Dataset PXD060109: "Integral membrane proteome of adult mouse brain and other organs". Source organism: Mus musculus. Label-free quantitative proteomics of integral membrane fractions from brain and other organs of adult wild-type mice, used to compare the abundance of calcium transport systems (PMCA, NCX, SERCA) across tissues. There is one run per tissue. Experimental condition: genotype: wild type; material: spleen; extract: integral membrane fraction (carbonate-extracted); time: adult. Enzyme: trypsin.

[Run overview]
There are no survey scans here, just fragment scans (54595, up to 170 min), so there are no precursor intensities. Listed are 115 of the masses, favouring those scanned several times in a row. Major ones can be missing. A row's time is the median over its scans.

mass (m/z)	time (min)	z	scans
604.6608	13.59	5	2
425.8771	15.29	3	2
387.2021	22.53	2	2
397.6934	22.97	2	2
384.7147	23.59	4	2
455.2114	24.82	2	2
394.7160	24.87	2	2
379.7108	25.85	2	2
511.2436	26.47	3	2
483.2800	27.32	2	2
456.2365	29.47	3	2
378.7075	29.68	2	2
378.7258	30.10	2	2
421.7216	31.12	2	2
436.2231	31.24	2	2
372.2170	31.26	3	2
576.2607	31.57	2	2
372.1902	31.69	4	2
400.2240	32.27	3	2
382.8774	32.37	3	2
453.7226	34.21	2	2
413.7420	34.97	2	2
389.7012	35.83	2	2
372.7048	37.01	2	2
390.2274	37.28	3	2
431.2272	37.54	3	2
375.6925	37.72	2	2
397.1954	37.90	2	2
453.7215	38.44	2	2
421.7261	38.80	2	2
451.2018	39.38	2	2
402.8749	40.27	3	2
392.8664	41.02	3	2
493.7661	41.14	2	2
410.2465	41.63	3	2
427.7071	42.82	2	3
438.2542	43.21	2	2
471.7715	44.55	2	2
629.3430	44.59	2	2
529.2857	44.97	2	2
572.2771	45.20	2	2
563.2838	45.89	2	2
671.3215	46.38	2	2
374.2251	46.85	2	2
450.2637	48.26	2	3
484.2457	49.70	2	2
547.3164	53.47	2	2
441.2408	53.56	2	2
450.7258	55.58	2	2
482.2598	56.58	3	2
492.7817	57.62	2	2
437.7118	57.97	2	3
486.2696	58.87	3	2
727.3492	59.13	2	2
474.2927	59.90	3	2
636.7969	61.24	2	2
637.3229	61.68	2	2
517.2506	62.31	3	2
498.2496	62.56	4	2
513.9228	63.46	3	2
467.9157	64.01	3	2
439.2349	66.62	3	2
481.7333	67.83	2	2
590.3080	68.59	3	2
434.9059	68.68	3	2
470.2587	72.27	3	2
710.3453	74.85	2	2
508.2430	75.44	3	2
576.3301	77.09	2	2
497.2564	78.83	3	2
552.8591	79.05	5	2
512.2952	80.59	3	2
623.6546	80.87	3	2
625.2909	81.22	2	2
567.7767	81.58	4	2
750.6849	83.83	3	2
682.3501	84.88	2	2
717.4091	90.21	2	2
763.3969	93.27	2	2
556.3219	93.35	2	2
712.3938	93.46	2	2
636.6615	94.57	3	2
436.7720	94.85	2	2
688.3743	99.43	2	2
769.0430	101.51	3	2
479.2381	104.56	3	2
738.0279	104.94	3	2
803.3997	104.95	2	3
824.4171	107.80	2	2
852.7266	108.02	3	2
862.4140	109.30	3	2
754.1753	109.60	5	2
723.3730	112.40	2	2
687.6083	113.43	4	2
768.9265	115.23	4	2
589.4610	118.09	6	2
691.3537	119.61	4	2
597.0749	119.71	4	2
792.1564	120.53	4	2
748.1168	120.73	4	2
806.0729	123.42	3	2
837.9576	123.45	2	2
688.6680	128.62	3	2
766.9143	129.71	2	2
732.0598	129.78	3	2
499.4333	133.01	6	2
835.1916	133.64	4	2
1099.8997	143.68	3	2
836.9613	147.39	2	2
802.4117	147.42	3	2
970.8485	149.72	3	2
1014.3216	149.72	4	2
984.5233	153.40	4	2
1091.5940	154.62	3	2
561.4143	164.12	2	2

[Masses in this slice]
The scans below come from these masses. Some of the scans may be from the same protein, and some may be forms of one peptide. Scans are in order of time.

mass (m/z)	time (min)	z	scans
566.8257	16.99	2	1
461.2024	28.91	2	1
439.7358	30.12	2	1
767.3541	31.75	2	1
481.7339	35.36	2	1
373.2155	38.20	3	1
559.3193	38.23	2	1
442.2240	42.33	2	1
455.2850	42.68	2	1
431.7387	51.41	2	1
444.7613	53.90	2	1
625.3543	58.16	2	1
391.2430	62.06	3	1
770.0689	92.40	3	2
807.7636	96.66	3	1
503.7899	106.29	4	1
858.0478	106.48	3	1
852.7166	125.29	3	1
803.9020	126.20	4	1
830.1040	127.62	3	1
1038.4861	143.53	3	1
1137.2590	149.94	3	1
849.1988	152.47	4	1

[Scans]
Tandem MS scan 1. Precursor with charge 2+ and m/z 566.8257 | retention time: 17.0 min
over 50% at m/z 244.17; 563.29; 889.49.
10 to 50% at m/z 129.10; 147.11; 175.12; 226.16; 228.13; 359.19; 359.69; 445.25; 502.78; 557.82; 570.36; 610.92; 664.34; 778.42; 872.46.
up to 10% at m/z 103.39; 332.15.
Candidate sequences:
- RKYDTPKPK: 0.95
Source protein: Translocon-associated protein subunit beta (Ssr2, Q9CPW5)
Fragment assignments: y2 244.17 | b7 889.49 | b4 563.29 | y2-H2O 226.16 | y1-H2O 129.10 | precursor-H2O²⁺ 557.82 | b5 664.34 | b7²⁺ 445.25 | y5 570.36 | y1 147.11 | b7-NH3 872.46

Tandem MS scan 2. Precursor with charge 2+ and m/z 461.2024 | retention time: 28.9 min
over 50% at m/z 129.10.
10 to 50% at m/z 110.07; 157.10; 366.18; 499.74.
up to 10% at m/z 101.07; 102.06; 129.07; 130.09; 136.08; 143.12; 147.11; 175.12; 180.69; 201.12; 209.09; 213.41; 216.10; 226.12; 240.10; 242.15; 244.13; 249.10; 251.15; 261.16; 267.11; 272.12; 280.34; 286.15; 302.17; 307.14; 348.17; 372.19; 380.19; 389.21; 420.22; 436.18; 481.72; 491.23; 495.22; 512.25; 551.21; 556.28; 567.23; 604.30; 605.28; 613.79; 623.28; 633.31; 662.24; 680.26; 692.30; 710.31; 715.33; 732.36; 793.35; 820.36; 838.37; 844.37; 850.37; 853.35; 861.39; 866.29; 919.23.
Candidate sequences:
- AGLEDEC[Carbamidomethyl]K: 0.99
Source protein: Transport and Golgi organization protein 1 homolog (Mia3, Q8BI84)
Fragment assignments: y1-H2O 129.10 | y5 680.26 | y1 147.11 | y2 307.14 | y4-H2O²⁺ 267.11 | y4 551.21 | y1-NH3 130.09 | y5-H2O 662.24 | y7 850.37 | b2 129.07 | y6 793.35 | a2 101.07 | immonium E 102.06 | b3 242.15 | y3 436.18

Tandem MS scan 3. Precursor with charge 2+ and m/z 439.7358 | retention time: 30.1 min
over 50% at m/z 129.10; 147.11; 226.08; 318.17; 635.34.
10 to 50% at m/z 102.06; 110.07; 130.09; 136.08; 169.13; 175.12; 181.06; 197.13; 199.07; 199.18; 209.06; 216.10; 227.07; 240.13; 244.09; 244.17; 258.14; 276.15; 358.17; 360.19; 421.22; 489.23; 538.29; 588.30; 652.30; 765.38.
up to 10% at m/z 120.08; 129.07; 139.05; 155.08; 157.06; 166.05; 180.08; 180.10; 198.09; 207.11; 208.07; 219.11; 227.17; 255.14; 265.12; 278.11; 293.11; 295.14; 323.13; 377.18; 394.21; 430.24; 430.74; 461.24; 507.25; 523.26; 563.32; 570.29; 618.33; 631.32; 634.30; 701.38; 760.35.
Candidate sequences:
- LLEM[Oxidation]TQK: 0.98
Source protein: Transport and Golgi organization protein 1 homolog (Mia3, Q8BI84)
Fragment assignments: y1-H2O 129.10 | y1 147.11 | a2 199.18 | y1-NH3 130.09 | immonium E 102.06 | y5 652.30 | y2-NH3 258.14 | y6 765.38 | y5-CH4SO 588.30 | b2 227.17 | y4 523.26

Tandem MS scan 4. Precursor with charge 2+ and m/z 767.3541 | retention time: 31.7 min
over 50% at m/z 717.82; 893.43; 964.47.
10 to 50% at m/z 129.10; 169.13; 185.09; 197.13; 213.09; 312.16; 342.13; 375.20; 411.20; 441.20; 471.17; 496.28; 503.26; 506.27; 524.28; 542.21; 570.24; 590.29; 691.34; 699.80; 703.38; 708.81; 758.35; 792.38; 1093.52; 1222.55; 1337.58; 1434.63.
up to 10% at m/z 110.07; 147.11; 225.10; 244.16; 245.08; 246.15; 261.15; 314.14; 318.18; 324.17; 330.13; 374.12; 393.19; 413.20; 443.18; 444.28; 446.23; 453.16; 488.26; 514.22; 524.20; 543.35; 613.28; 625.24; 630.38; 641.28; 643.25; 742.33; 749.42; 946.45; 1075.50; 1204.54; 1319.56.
Candidate sequences:
- VPDEEATTTSGAGGNK: 0.99
Source protein: Leukosialin (Spn, P15702)
Fragment assignments: y15²⁺ 717.82 | y10 893.43 | y11 964.47 | int(PDE) 342.13 | int(PD) 213.09 | y9 792.38 | y14 1337.58 | int(PDEE) 471.17 | y8 691.34 | y12 1093.52 | y7 590.29 | int(PDEEA) 542.21 | a2 169.13 | y13 1222.55 | y4 375.20 | y1-H2O 129.10 | y6 503.26 | y15-H2O²⁺ 708.81 | b2 197.13 | b5 570.24 | b3 312.16 | b4 441.20 | precursor-H2O²⁺ 758.35 | y15 1434.63 | int(PD-CO) 185.09 | y1 147.11 | int(PDEEAT) 643.25 | int(DEE) 374.12 | int(DE) 245.08 | y2 261.15 | y13-H2O 1204.54 | y5 446.23 | a4 413.20 | a6 613.28 | b6 641.28 | y3 318.18 | y14-H2O 1319.56 | y12-H2O 1075.50 | int(EEA) 330.13 | b7 742.33 | y11-H2O 946.45

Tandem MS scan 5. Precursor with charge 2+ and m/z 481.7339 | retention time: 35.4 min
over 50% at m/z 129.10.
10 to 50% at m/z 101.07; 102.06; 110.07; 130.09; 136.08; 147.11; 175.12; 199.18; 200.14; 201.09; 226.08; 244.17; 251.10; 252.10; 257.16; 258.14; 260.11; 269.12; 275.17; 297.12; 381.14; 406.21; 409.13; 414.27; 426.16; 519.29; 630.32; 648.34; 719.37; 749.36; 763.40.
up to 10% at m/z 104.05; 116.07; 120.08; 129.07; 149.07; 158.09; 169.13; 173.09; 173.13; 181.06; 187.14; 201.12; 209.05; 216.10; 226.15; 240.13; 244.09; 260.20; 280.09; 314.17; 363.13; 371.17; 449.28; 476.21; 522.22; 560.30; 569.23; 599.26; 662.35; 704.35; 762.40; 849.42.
Candidate sequences:
- ENAELMQK: 0.99
Source protein: Transport and Golgi organization protein 1 homolog (Mia3, Q8BI84)
Fragment assignments: y1-H2O 129.10 | y1 147.11 | y4 519.29 | y3 406.21 | y2-NH3 258.14 | b2-H2O 226.08 | y2 275.17 | y6 719.37 | b3-H2O 297.12 | y1-NH3 130.09 | a1 102.06 | y5 648.34 | immonium Q 101.07 | y2-H2O 257.16 | b4-H2O 426.16 | immonium M 104.05 | b2 244.09 | int(AEL) 314.17 | a2 216.10

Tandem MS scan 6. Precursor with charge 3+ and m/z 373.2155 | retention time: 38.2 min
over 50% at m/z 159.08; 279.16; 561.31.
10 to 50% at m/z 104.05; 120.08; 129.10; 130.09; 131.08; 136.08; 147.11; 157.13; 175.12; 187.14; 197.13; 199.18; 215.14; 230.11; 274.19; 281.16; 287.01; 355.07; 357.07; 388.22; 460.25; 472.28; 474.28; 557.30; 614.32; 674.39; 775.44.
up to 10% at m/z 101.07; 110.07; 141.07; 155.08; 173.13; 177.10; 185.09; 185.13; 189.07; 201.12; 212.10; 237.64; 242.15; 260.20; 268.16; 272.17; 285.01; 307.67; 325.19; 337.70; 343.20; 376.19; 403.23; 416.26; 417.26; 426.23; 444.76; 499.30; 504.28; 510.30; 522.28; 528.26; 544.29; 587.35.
Candidate sequences:
- TGALTLSGGGKR: 0.99
Source protein: Leukosialin (Spn, P15702)
Fragment assignments: y6 561.31 | b2 159.08 | y1 175.12 | int(LT-CO) 187.14 | y7 674.39 | y8 775.44 | y5 474.28 | a2 131.08 | int(LT) 215.14 | b3 230.11 | int(AL-CO) 157.13 | int(LT-H2O) 197.13 | y8²⁺ 388.22 | y6²⁺ 281.16 | y7²⁺ 337.70 | y4 417.26 | y5²⁺ 237.64 | int(AL) 185.13 | b4-H2O 325.19 | b4 343.20 | int(GAL) 242.15 | y9²⁺ 444.76 | b3-H2O 212.10 | b5-H2O 426.23 | int(LS) 201.12 | int(LS-CO) 173.13 | y6-NH3 544.29 | b2-H2O 141.07

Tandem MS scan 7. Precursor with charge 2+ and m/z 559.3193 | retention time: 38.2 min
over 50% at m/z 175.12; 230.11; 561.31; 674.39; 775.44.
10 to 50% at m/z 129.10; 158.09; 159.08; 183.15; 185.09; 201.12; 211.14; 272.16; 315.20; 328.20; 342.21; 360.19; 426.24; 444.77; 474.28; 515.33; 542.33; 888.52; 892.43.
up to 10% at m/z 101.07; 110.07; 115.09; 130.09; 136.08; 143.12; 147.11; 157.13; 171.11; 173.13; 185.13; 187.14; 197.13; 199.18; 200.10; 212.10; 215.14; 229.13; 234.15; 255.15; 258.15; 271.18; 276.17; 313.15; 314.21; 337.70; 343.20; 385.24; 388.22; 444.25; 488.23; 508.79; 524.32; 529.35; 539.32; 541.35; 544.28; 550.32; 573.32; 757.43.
Same neutral mass as scan 6, in a different charge state and at about the same time. Shared peaks include scan 6's y1, y5, y6, y7, y7²⁺, y8, y8²⁺ and y9²⁺.
Candidate sequences:
- TGALTLSGGGKR: 0.99
Source protein: Leukosialin (Spn, P15702)
Fragment assignments: y8 775.44 | b3 230.11 | y6 561.31 | y1 175.12 | y7 674.39 | b2 159.08 | y9 888.52 | y5 474.28 | y6-H2O²⁺ 272.16 | b5-H2O 426.24 | y9²⁺ 444.77 | y1-NH3 158.09 | int(LS) 201.12 | a4 315.20 | precursor-H2O²⁺ 550.32 | int(LT) 215.14 | int(AL-CO) 157.13 | int(AL) 185.13 | b4 343.20 | int(LT-CO) 187.14 | int(LSG) 258.15 | y11²⁺ 508.79 | y8-H2O 757.43 | b5 444.25 | int(LS-CO) 173.13 | y7²⁺ 337.70 | b3-H2O 212.10 | y8²⁺ 388.22 | y6-NH3 544.28 | b6-H2O 539.32 | int(LT-H2O) 197.13

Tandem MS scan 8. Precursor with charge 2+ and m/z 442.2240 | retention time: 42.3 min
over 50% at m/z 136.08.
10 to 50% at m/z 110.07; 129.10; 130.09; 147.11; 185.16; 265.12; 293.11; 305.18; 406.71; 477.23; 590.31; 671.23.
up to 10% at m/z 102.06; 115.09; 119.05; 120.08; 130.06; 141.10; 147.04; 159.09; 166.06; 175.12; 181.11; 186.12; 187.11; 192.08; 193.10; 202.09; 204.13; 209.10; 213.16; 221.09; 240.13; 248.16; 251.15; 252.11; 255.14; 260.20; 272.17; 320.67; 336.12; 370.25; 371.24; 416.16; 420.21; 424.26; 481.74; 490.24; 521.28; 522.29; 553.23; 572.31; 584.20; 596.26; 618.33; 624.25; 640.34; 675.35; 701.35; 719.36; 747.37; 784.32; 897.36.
Candidate sequences:
- AHDNWLK: 0.98
Source protein: Transport and Golgi organization protein 1 homolog (Mia3, Q8BI84)
Fragment assignments: y1-H2O 129.10 | immonium H 110.07 | y1 147.11 | y1-NH3 130.09 | y6²⁺ 406.71 | b2 209.10 | y5 675.35 | a2 181.11 | b5 624.25 | immonium W 159.09 | y2 260.20 | a5 596.26

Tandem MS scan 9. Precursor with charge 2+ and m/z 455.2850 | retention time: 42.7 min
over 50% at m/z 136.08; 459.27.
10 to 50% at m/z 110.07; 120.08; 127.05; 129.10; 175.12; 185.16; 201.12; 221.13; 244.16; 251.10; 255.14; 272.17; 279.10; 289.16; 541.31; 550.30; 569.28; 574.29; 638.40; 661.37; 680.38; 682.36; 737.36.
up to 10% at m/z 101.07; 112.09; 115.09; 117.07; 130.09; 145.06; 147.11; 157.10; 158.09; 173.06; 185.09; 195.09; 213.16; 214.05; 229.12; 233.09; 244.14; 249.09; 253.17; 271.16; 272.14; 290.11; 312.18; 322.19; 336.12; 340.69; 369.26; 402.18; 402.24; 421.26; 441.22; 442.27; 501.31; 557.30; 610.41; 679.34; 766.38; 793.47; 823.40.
Candidate sequences: none found
A peptide near this m/z would explain some peaks: GDYDGIGGR, charge 2, m/z 455.21; its peaks: b2 173.06 | y1 175.12 | y3 289.16 | b3 336.12 | y5 459.27 | y6 574.29 | y7 737.36

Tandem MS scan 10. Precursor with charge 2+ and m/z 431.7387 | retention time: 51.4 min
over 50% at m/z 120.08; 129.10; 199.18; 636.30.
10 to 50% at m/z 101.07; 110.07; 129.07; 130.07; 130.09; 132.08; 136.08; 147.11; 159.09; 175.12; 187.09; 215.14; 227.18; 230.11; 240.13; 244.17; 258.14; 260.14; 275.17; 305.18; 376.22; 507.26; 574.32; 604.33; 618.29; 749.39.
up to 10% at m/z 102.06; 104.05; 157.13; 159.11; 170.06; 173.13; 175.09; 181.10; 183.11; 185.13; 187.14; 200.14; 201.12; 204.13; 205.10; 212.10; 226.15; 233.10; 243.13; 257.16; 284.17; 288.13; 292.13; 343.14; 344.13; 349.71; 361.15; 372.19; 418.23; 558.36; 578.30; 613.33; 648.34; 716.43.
Compared with scan 3, this peptide measures about 15.99 Da lighter. Shared peaks include that scan's b2 and y1. Shifted by that mass: that scan's y4 to 507.26, y5 to 636.30, y6 to 749.39.
Candidate sequences:
- LLEMTQK: 0.99
Source protein: Transport and Golgi organization protein 1 homolog (Mia3, Q8BI84)
Fragment assignments: a2 199.18 | y5 636.30 | y1-H2O 129.10 | y1 147.11 | y6 749.39 | y3 376.22 | y5-H2O 618.29 | y4 507.26 | b2 227.18 | y1-NH3 130.09 | y2 275.17 | immonium Q 101.07 | immonium E 102.06 | y2-H2O 257.16 | int(MTQ-H2O) 343.14 | immonium M 104.05 | int(MTQ) 361.15

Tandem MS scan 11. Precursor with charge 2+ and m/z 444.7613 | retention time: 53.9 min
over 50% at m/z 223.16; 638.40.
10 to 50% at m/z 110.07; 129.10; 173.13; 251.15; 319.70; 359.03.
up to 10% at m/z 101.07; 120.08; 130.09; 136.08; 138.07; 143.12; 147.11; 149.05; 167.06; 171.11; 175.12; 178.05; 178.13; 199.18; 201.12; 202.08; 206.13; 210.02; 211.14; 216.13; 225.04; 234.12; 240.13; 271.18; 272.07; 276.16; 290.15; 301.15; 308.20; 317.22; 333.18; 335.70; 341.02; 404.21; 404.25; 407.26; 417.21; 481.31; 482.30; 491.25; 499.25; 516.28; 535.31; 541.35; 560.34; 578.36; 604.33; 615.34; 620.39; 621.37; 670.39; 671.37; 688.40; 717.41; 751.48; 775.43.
Candidate sequences:
- ISNLKDAK: 0.85
- SLQGVSGLK: 0.10
Source protein: Transcription elongation factor A protein 1 (Tcea1, P10711) (or a close relative)
Fragment assignments (top candidate): a2 173.13 | y1-H2O 129.10 | b6 671.37 | y6 688.40 | y1 147.11 | b2 201.12 | y6-H2O²⁺ 335.70 | y3 333.18 | y1-NH3 130.09 | y6-H2O 670.39 | y7 775.43
Another precursor seems to contribute: SKSNVVLLSAGEK, charge 3, m/z 444.59; its peaks: b2 216.13 | y2 276.16 | b4 417.21 | y5 491.25 | b5 516.28 | y6 604.33 | b6 615.34 | y7 717.41

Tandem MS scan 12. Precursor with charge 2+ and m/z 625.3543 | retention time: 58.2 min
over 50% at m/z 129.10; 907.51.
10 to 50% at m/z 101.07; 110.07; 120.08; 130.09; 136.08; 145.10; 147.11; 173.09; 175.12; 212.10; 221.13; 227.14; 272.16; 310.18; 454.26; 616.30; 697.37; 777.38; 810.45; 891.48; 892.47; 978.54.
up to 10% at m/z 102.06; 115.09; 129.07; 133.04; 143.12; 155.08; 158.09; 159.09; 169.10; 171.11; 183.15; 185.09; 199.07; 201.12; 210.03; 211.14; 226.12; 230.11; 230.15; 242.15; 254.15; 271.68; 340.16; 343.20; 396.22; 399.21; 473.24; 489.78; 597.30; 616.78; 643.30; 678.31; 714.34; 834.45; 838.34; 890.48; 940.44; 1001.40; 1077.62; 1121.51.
Candidate sequences:
- TAVAPLGQLHSR: 0.99
Source protein: Transmembrane protein with metallophosphoesterase domain (Tmppe, D3Z286)
Fragment assignments: y8 907.51 | b2 173.09 | y8²⁺ 454.26 | b3 272.16 | y1 175.12 | y9 978.54 | immonium H 110.07 | y6 697.37 | immonium Q 101.07 | a2 145.10 | y7 810.45 | b4 343.20 | int(QL) 242.15 | int(AP) 169.10 | y9²⁺ 489.78 | int(AV-CO) 143.12 | int(PL-CO) 183.15 | int(AV) 171.11 | y10 1077.62 | int(PLGQ) 396.22 | y8-NH3 890.48 | int(PL) 211.14 | b2-H2O 155.08 | y1-NH3 158.09 | b3-H2O 254.15 | y3 399.21

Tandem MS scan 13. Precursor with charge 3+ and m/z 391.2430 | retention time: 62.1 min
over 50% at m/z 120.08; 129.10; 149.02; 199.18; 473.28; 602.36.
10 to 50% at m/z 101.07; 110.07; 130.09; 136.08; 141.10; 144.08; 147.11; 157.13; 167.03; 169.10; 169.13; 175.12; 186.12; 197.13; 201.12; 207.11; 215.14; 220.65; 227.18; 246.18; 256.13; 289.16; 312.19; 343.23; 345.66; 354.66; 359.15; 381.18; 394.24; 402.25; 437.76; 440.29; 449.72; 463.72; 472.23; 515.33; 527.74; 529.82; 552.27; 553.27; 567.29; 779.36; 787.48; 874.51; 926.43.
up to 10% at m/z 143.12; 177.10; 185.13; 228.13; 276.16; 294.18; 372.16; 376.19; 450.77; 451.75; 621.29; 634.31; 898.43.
Candidate sequences:
- LLASK[Carbamidomethyl]SLLNR: 0.90
Source protein: Translocon-associated protein subunit beta (Ssr2, Q9CPW5)
Fragment assignments: y5 602.36 | y8²⁺ 473.28 | a2 199.18 | y1 175.12 | y7²⁺ 437.76 | y6²⁺ 394.24 | y4 515.33 | y9²⁺ 529.82 | y3 402.25 | y7 874.51 | y6 787.48 | b2 227.18 | y2 289.16

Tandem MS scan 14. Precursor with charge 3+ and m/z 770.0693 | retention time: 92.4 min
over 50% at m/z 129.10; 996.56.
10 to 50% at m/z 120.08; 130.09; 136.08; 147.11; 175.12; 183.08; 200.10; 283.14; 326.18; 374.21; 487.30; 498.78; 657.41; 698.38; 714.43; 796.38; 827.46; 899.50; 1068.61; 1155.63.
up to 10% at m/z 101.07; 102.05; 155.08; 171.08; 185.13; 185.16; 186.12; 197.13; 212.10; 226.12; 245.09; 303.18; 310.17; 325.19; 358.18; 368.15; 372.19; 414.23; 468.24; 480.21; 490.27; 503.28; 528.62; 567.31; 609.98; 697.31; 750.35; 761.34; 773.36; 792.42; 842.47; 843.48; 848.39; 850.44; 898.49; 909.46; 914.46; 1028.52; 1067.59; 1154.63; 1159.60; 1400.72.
Candidate sequences:
- AQEDGPVVIGSTSAPGQGGILAQR: 0.99
Source protein: Translocon-associated protein subunit beta (Ssr2, Q9CPW5)
Fragment assignments: y10 996.56 | y10²⁺ 498.78 | y7 714.43 | y1 175.12 | b2 200.10 | y9 899.50 | b8 796.38 | y4 487.30 | y3 374.21 | int(PGQ) 283.14 | y12 M+1 1155.63 | y6 657.41 | b2-NH3 183.08 | int(GP) 155.08 | y12 1154.63 | b7 697.31 | immonium Q 101.07 | b9 909.46 | y11 1067.59 | immonium E 102.05 | int(PV) 197.13 | y10-NH3²⁺ 490.27 | y2 303.18 | y8 M+1 843.48 | y8 842.47 | int(APG) 226.12 | int(LA) 185.13

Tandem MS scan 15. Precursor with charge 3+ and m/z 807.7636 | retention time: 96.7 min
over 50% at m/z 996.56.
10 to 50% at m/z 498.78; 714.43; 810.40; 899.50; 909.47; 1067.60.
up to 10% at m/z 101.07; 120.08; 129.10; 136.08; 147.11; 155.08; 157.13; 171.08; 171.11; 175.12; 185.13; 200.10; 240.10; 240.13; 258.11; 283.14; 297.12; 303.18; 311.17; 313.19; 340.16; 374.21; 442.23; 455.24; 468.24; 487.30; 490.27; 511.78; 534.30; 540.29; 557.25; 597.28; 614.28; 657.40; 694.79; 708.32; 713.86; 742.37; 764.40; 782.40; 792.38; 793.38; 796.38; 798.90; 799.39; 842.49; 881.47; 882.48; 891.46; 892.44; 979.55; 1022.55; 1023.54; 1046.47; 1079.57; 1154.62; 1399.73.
Against scan 14, this peptide measures about 113.08 Da heavier. The peaks in common include scan 14's y6, y7, y8, y9, y10, y10²⁺, y11 and y12. Shifted by that mass: that scan's b2 to 313.19 (b3 here), b7 to 810.40 (b8 here), b8 to 909.47 (b9 here), b9 to 1022.55 (b10 here).
Candidate sequences:
- LAQEDGPVVIGSTSAPGQGGILAQR: 0.99
Source protein: Translocon-associated protein subunit beta (Ssr2, Q9CPW5)
Fragment assignments: y10 996.56 | y10²⁺ 498.78 | y7 714.43 | b9 909.47 | y9 899.50 | b8 810.40 | y11 1067.60 | y12 1154.62 | y1 175.12 | y4 487.30 | y3 374.21 | immonium Q 101.07 | int(PGQ) 283.14 | b10 1022.55 | b3 313.19 | y6 657.40 | y8 842.49 | y15 1399.73 | y11²⁺ 534.30 | b9-H2O 891.46 | int(QE) 258.11 | int(GP) 155.08 | y10-NH3²⁺ 490.27 | y2 303.18 | b5 557.25 | b8-NH3 793.38 | int(AQ) 200.10 | a2 157.13 | b8-H2O 792.38 | b4 442.23 | b9-NH3 892.44 | int(QE-H2O) 240.10 | b2 185.13 | a8 782.40 | b6 614.28 | b11 1079.57 | int(PGQG) 340.16 | int(IG) 171.11 | y9-NH3 882.48

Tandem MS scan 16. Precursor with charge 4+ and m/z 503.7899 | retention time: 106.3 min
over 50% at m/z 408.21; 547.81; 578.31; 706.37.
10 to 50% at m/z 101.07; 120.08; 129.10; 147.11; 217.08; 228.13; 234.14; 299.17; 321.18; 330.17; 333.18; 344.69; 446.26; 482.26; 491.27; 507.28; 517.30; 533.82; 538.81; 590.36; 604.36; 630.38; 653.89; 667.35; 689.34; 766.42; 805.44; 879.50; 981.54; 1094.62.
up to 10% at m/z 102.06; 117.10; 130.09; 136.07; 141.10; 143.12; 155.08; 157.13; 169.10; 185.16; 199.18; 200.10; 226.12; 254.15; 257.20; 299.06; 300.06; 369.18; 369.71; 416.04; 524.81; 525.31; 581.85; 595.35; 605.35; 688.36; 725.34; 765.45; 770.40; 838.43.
Candidate sequences:
- KKPAGPSVSELIVQAVSSSK: 0.99
Source protein: Histone H1.1 (H1-1, P43275)
Fragment assignments: b11²⁺ 547.81 | y6 578.31 | y4 408.21 | y7 706.37 | b12²⁺ 604.36 | y7-NH3 689.34 | b10²⁺ 491.27 | b2²⁺ 129.10 | y5 507.28 | y8 805.44 | y3 321.18 | b11 1094.62 | y7-H2O²⁺ 344.69 | int(VQ) 228.13 | b10 981.54 | y1 147.11 | immonium Q 101.07 | b10-H2O²⁺ 482.26 | y2 234.14 | b11-H2O²⁺ 538.81 | int(VQA) 299.17 | int(SE) 217.08 | b13²⁺ 653.89 | int(SEL) 330.17 | y7-H2O 688.36 | y1-NH3 130.09 | int(PA) 169.10 | b8 765.45 | int(PA-CO) 141.10 | b2 257.20 | b12-H2O²⁺ 595.35 | immonium E 102.06 | int(GP) 155.08 | int(PAG) 226.12 | int(QA) 200.10

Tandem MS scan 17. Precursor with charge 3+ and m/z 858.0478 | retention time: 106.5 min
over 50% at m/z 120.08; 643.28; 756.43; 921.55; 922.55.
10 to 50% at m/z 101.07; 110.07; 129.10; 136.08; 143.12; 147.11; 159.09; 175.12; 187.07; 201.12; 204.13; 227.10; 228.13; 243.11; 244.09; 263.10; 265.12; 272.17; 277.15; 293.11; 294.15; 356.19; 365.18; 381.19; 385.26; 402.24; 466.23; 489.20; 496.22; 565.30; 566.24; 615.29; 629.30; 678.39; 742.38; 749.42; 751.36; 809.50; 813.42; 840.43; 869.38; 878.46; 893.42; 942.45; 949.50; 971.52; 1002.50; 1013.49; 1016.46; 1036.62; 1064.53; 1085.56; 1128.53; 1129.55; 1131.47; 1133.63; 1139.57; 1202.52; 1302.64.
Candidate sequences:
- GSVHDFPEFDANQDAEALYTAM[Oxidation]K: 0.99
Source protein: Annexin A6 (Anxa6, P14824)
Fragment assignments: immonium F 120.08 | b6 643.28 | b8 869.38 | y5 629.30 | immonium Y 136.08 | y4 466.23 | y1-H2O 129.10 | y7 813.42 | y10 1128.53 | b5 496.22 | immonium H 110.07 | y6 742.38 | b11 1202.52 | b10 1131.47 | y3 365.18 | y8 942.45 | y10-CH4SO 1064.53 | y9 1013.49 | b9 1016.46 | y2 294.15 | int(DFPE) 489.20 | y4-CH4SO 402.24 | y1 147.11 | b10²⁺ 566.24 | y8-CH4SO 878.46 | y6-CH4SO 678.39 | immonium Q 101.07 | y9-CH4SO 949.50 | b4 381.19

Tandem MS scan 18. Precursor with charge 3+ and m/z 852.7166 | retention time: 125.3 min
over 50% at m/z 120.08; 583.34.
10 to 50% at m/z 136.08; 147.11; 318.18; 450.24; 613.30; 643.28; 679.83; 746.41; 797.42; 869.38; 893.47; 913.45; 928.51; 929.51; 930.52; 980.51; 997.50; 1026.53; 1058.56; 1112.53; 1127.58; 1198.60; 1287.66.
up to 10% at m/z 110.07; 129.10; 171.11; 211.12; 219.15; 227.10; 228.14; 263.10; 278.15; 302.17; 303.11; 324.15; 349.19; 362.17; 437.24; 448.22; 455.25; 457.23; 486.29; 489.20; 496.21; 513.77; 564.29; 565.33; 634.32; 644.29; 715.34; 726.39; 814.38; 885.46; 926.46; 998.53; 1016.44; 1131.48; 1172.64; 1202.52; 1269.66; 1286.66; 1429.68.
Against scan 17, the neutral mass is about 15.99 Da lighter. Recurring here: that scan's b5, b6, b8, b9, b10, b11 and y1. Moved by the same mass: scan 17's y2 to 278.15, y3 to 349.19, y4 to 450.24, y5 to 613.30, y6 to 726.39.
Candidate sequences:
- GSVHDFPEFDANQDAEALYTAMK: 0.99
Source protein: Annexin A6 (Anxa6, P14824)
Fragment assignments: immonium F 120.08 | b6 643.28 | y10 1112.53 | y7 797.42 | y5 613.30 | y9 997.50 | b8 869.38 | y4 450.24 | immonium Y 136.08 | y1 147.11 | b11 1202.52 | b10 1131.48 | b5 496.21 | y3 349.19 | y8 926.46 | y6 726.39 | int(DFPE) 489.20 | y1-H2O 129.10 | y2 278.15 | immonium H 110.07 | b9 1016.44

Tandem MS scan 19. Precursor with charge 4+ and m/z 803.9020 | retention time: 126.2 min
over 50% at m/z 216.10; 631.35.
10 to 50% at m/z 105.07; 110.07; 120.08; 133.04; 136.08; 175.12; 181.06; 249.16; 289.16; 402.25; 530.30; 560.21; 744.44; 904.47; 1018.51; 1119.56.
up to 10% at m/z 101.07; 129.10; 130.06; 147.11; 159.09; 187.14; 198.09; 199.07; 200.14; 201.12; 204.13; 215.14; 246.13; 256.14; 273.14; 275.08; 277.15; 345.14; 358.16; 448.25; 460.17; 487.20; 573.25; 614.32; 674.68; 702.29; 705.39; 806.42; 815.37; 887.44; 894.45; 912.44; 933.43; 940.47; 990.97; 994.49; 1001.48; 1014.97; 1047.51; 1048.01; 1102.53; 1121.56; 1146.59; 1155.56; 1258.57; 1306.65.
Candidate sequences:
- SQEDLEIALTHKDDNISALTNC[Carbamidomethyl]ITQLNR: 0.99
Source protein: Transport and Golgi organization protein 1 homolog (Mia3, Q8BI84)
Fragment assignments: y5 631.35 | b2 216.10 | y6 744.44 | y7 904.47 | y8 1018.51 | y4 530.30 | y9 1119.56 | y3 402.25 | y2 289.16 | immonium C(cam) 133.04 | y1 175.12 | immonium H 110.07 | b2-NH3 199.07 | y8-NH3 1001.48 | b6 702.29 | y9-NH3 1102.53 | b18²⁺ 990.97 | b3 345.14 | int(LT) 215.14 | b4 460.17 | y5-NH3 614.32 | b19²⁺ M+1 1048.01 | int(NC[Carbamidomethyl]) 275.08 | immonium Q 101.07 | int(EDLE) 487.20 | int(LT-CO) 187.14 | int(EDL) 358.16 | b7 815.37 | y7-NH3 887.44 | int(IS) 201.12 | b5 573.25 | b2-H2O 198.09 | b19²⁺ 1047.51

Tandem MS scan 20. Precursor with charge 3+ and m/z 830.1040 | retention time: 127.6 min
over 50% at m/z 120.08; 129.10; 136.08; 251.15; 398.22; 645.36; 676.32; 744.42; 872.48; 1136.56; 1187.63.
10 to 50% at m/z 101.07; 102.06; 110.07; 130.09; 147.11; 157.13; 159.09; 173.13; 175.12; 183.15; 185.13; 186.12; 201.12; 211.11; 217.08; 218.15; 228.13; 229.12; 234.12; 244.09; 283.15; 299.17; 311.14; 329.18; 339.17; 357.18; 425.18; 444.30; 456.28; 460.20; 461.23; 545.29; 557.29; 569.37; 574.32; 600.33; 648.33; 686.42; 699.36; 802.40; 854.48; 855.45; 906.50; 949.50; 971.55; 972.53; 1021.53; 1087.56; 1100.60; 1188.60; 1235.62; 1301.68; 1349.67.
Candidate sequences:
- LKDVISMNASELSEVQVALNEAK: 0.99
Source protein: Transport and Golgi organization protein 1 homolog (Mia3, Q8BI84)
Fragment assignments: y6 645.36 | y1-H2O 129.10 | y8 872.48 | y7 744.42 | y11 1187.63 | y9 971.55 | y4 461.23 | y8-NH3 855.45 | b11 1188.60 | y5 574.32 | y10 1100.60 | b5 569.37 | y1 147.11 | b9 972.53 | immonium E 102.06 | y2 218.15 | y2-NH3 201.12 | y1-NH3 130.09 | y5-NH3 557.29 | int(EVQ) 357.18 | b12 1301.68 | immonium Q 101.07 | y8-H2O 854.48 | b4 456.28 | y3-H2O 329.18 | int(EVQ-H2O) 339.17 | int(QVA) 299.17

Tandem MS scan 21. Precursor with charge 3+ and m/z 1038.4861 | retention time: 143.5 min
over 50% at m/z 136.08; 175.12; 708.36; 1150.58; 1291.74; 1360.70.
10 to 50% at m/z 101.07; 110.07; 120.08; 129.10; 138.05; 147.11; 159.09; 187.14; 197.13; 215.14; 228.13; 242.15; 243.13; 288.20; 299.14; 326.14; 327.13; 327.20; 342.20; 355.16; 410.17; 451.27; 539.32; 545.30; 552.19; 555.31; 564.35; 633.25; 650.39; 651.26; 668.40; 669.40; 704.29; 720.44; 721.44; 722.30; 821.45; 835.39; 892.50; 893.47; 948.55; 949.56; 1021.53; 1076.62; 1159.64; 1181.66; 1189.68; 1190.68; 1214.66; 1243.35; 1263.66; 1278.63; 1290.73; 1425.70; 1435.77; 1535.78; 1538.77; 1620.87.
Candidate sequences:
- TGDDYVAIGADEEELGSQIEEAIYQEIR: 0.99
Source protein: Transcription elongation factor A protein 1 (Tcea1, P10711)
Fragment assignments: y5 708.36 | y9 1150.58 | y1 175.12 | immonium Y 136.08 | y10 1263.66 | y6 821.45 | y2 288.20 | y7 892.50 | y8 1021.53 | y4 545.30 | b7 722.30 | y13 1535.78 | int(AIG) 242.15 | b6 651.26 | b7-H2O 704.29 | immonium Q 101.07 | b5 552.19 | b6-H2O 633.25 | b8 835.39

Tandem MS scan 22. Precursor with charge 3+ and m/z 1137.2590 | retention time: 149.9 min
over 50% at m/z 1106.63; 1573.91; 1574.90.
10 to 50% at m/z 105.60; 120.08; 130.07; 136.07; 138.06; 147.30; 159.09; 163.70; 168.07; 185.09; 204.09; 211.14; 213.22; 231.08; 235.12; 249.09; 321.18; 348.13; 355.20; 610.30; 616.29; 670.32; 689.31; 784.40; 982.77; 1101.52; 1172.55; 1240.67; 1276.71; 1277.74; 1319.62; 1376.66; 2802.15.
Candidate sequences:
- FSPHFLDWAAFGVM[Oxidation]TLPSIGIPLLLWYSSK: 0.90
Source protein: Translocon-associated protein subunit beta (Ssr2, Q9CPW5)
Fragment assignments: y14 M+1 1574.90 | y9 1106.63 | y14 1573.91 | immonium F 120.08 | y11 1276.71 | int(M[Oxidation]T-H2O) 231.08 | b10 1172.55 | y5 670.32 | b9 1101.52 | int(PSIG) 355.20 | int(M[Oxidation]T) 249.09 | immonium W 159.09 | b5 616.29 | b12 1376.66 | b11 1319.62 | y3 321.18 | int(PHFLD) 610.30 | int(SP) 185.09 | immonium Y 136.07 | int(LP) 211.14 | b4²⁺ 235.12

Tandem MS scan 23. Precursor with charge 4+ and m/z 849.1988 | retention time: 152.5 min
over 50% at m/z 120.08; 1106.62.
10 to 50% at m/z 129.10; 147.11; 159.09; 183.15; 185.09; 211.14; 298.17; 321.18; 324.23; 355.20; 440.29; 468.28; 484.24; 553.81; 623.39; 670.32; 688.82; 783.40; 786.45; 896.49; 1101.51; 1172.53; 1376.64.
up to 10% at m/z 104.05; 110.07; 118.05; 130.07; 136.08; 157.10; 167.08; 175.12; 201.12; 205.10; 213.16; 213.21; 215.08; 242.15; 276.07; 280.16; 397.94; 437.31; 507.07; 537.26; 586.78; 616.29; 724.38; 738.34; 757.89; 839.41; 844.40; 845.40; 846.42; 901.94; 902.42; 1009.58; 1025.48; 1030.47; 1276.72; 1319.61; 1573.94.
Against scan 22, this peptide measures about 15.99 Da lighter. Recurring here: that scan's b9, b10, b11, b12, y3, y5, y9 and y11.
Candidate sequences:
- FSPHFLDWAAFGVMTLPSIGIPLLLWYSSK: 0.99
Source protein: Translocon-associated protein subunit beta (Ssr2, Q9CPW5)
Fragment assignments: y9 1106.62 | immonium F 120.08 | int(LP-CO) 183.15 | y5 670.32 | y9²⁺ 553.81 | y4 484.24 | y7 896.49 | b10 1172.53 | int(PSIG) 355.20 | y6 783.40 | int(IPL) 324.23 | int(LP) 211.14 | immonium W 159.09 | y3 321.18 | b12²⁺ 688.82 | b9 1101.51 | y1-H2O 129.10 | int(PLLLWY) 786.45 | int(PLLLW) 623.39 | int(SP) 185.09 | int(LPS) 298.17 | b12 1376.64 | y1 147.11 | y11 1276.72 | int(IPLL) 437.31 | int(LPS-H2O) 280.16 | immonium Y 136.08 | b15-H2O²⁺ 845.40 | b11 1319.61 | b16-H2O²⁺ 901.94 | b8 1030.47 | y8 1009.58 | immonium M 104.05 | b7 844.40 | int(SI) 201.12 | immonium H 110.07 | b10²⁺ 586.78 | b5 616.29 | int(SP-H2O) 167.08 | int(GV) 157.10 | int(FG) 205.10

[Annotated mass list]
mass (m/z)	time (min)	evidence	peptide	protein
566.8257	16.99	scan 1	RKYDTPKPK	Ssr2
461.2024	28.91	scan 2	AGLEDEC[Carbamidomethyl]K	Mia3
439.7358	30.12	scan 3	LLEM[Oxidation]TQK	Mia3
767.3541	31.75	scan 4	VPDEEATTTSGAGGNK	Spn
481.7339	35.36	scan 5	ENAELMQK	Mia3
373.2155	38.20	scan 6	TGALTLSGGGKR	Spn
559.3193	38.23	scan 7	TGALTLSGGGKR	Spn
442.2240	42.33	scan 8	AHDNWLK	Mia3
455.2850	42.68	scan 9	unknown	-
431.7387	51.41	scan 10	LLEMTQK	Mia3
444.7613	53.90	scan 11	ISNLKDAK	Tcea1 (or a close relative)
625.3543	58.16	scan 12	TAVAPLGQLHSR	Tmppe
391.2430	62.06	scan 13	LLASK[Carbamidomethyl]SLLNR	Ssr2
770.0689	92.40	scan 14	AQEDGPVVIGSTSAPGQGGILAQR	Ssr2
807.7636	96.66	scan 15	LAQEDGPVVIGSTSAPGQGGILAQR	Ssr2
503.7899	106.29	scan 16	KKPAGPSVSELIVQAVSSSK	H1-1
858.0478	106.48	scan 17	GSVHDFPEFDANQDAEALYTAM[Oxidation]K	Anxa6
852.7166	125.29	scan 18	GSVHDFPEFDANQDAEALYTAMK	Anxa6
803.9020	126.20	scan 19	SQEDLEIALTHKDDNISALTNC[Carbamidomethyl]ITQLNR	Mia3
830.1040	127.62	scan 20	LKDVISMNASELSEVQVALNEAK	Mia3
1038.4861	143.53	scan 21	TGDDYVAIGADEEELGSQIEEAIYQEIR	Tcea1
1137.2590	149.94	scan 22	FSPHFLDWAAFGVM[Oxidation]TLPSIGIPLLLWYSSK	Ssr2
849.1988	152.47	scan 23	FSPHFLDWAAFGVMTLPSIGIPLLLWYSSK	Ssr2

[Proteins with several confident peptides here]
- Scans 1, 13, 14, 15, 22 and 23: 5 peptides of Translocon-associated protein subunit beta (Ssr2, Q9CPW5). These scans cover residues 23-32, 113-137 and 143-181 of its 183 residues.
- Scans 2, 3, 5, 8, 10, 19 and 20: 6 peptides of Transport and Golgi organization protein 1 homolog (Mia3, Q8BI84). These scans cover residues 1253-1260, 1341-1363, 1414-1441, 1534-1541, 1625-1631 and 1653-1659 of its 1930 residues.
- Scans 4, 6 and 7: 2 peptides of Leukosialin (Spn, P15702). These scans cover residues 279-290 and 303-318 of its 395 residues.
- Scans 11 and 21: 2 peptides of Transcription elongation factor A protein 1 (Tcea1, P10711). These scans cover residues 154-181 and 195-202 of its 301 residues. 1 of the peptides could also come from a close relative.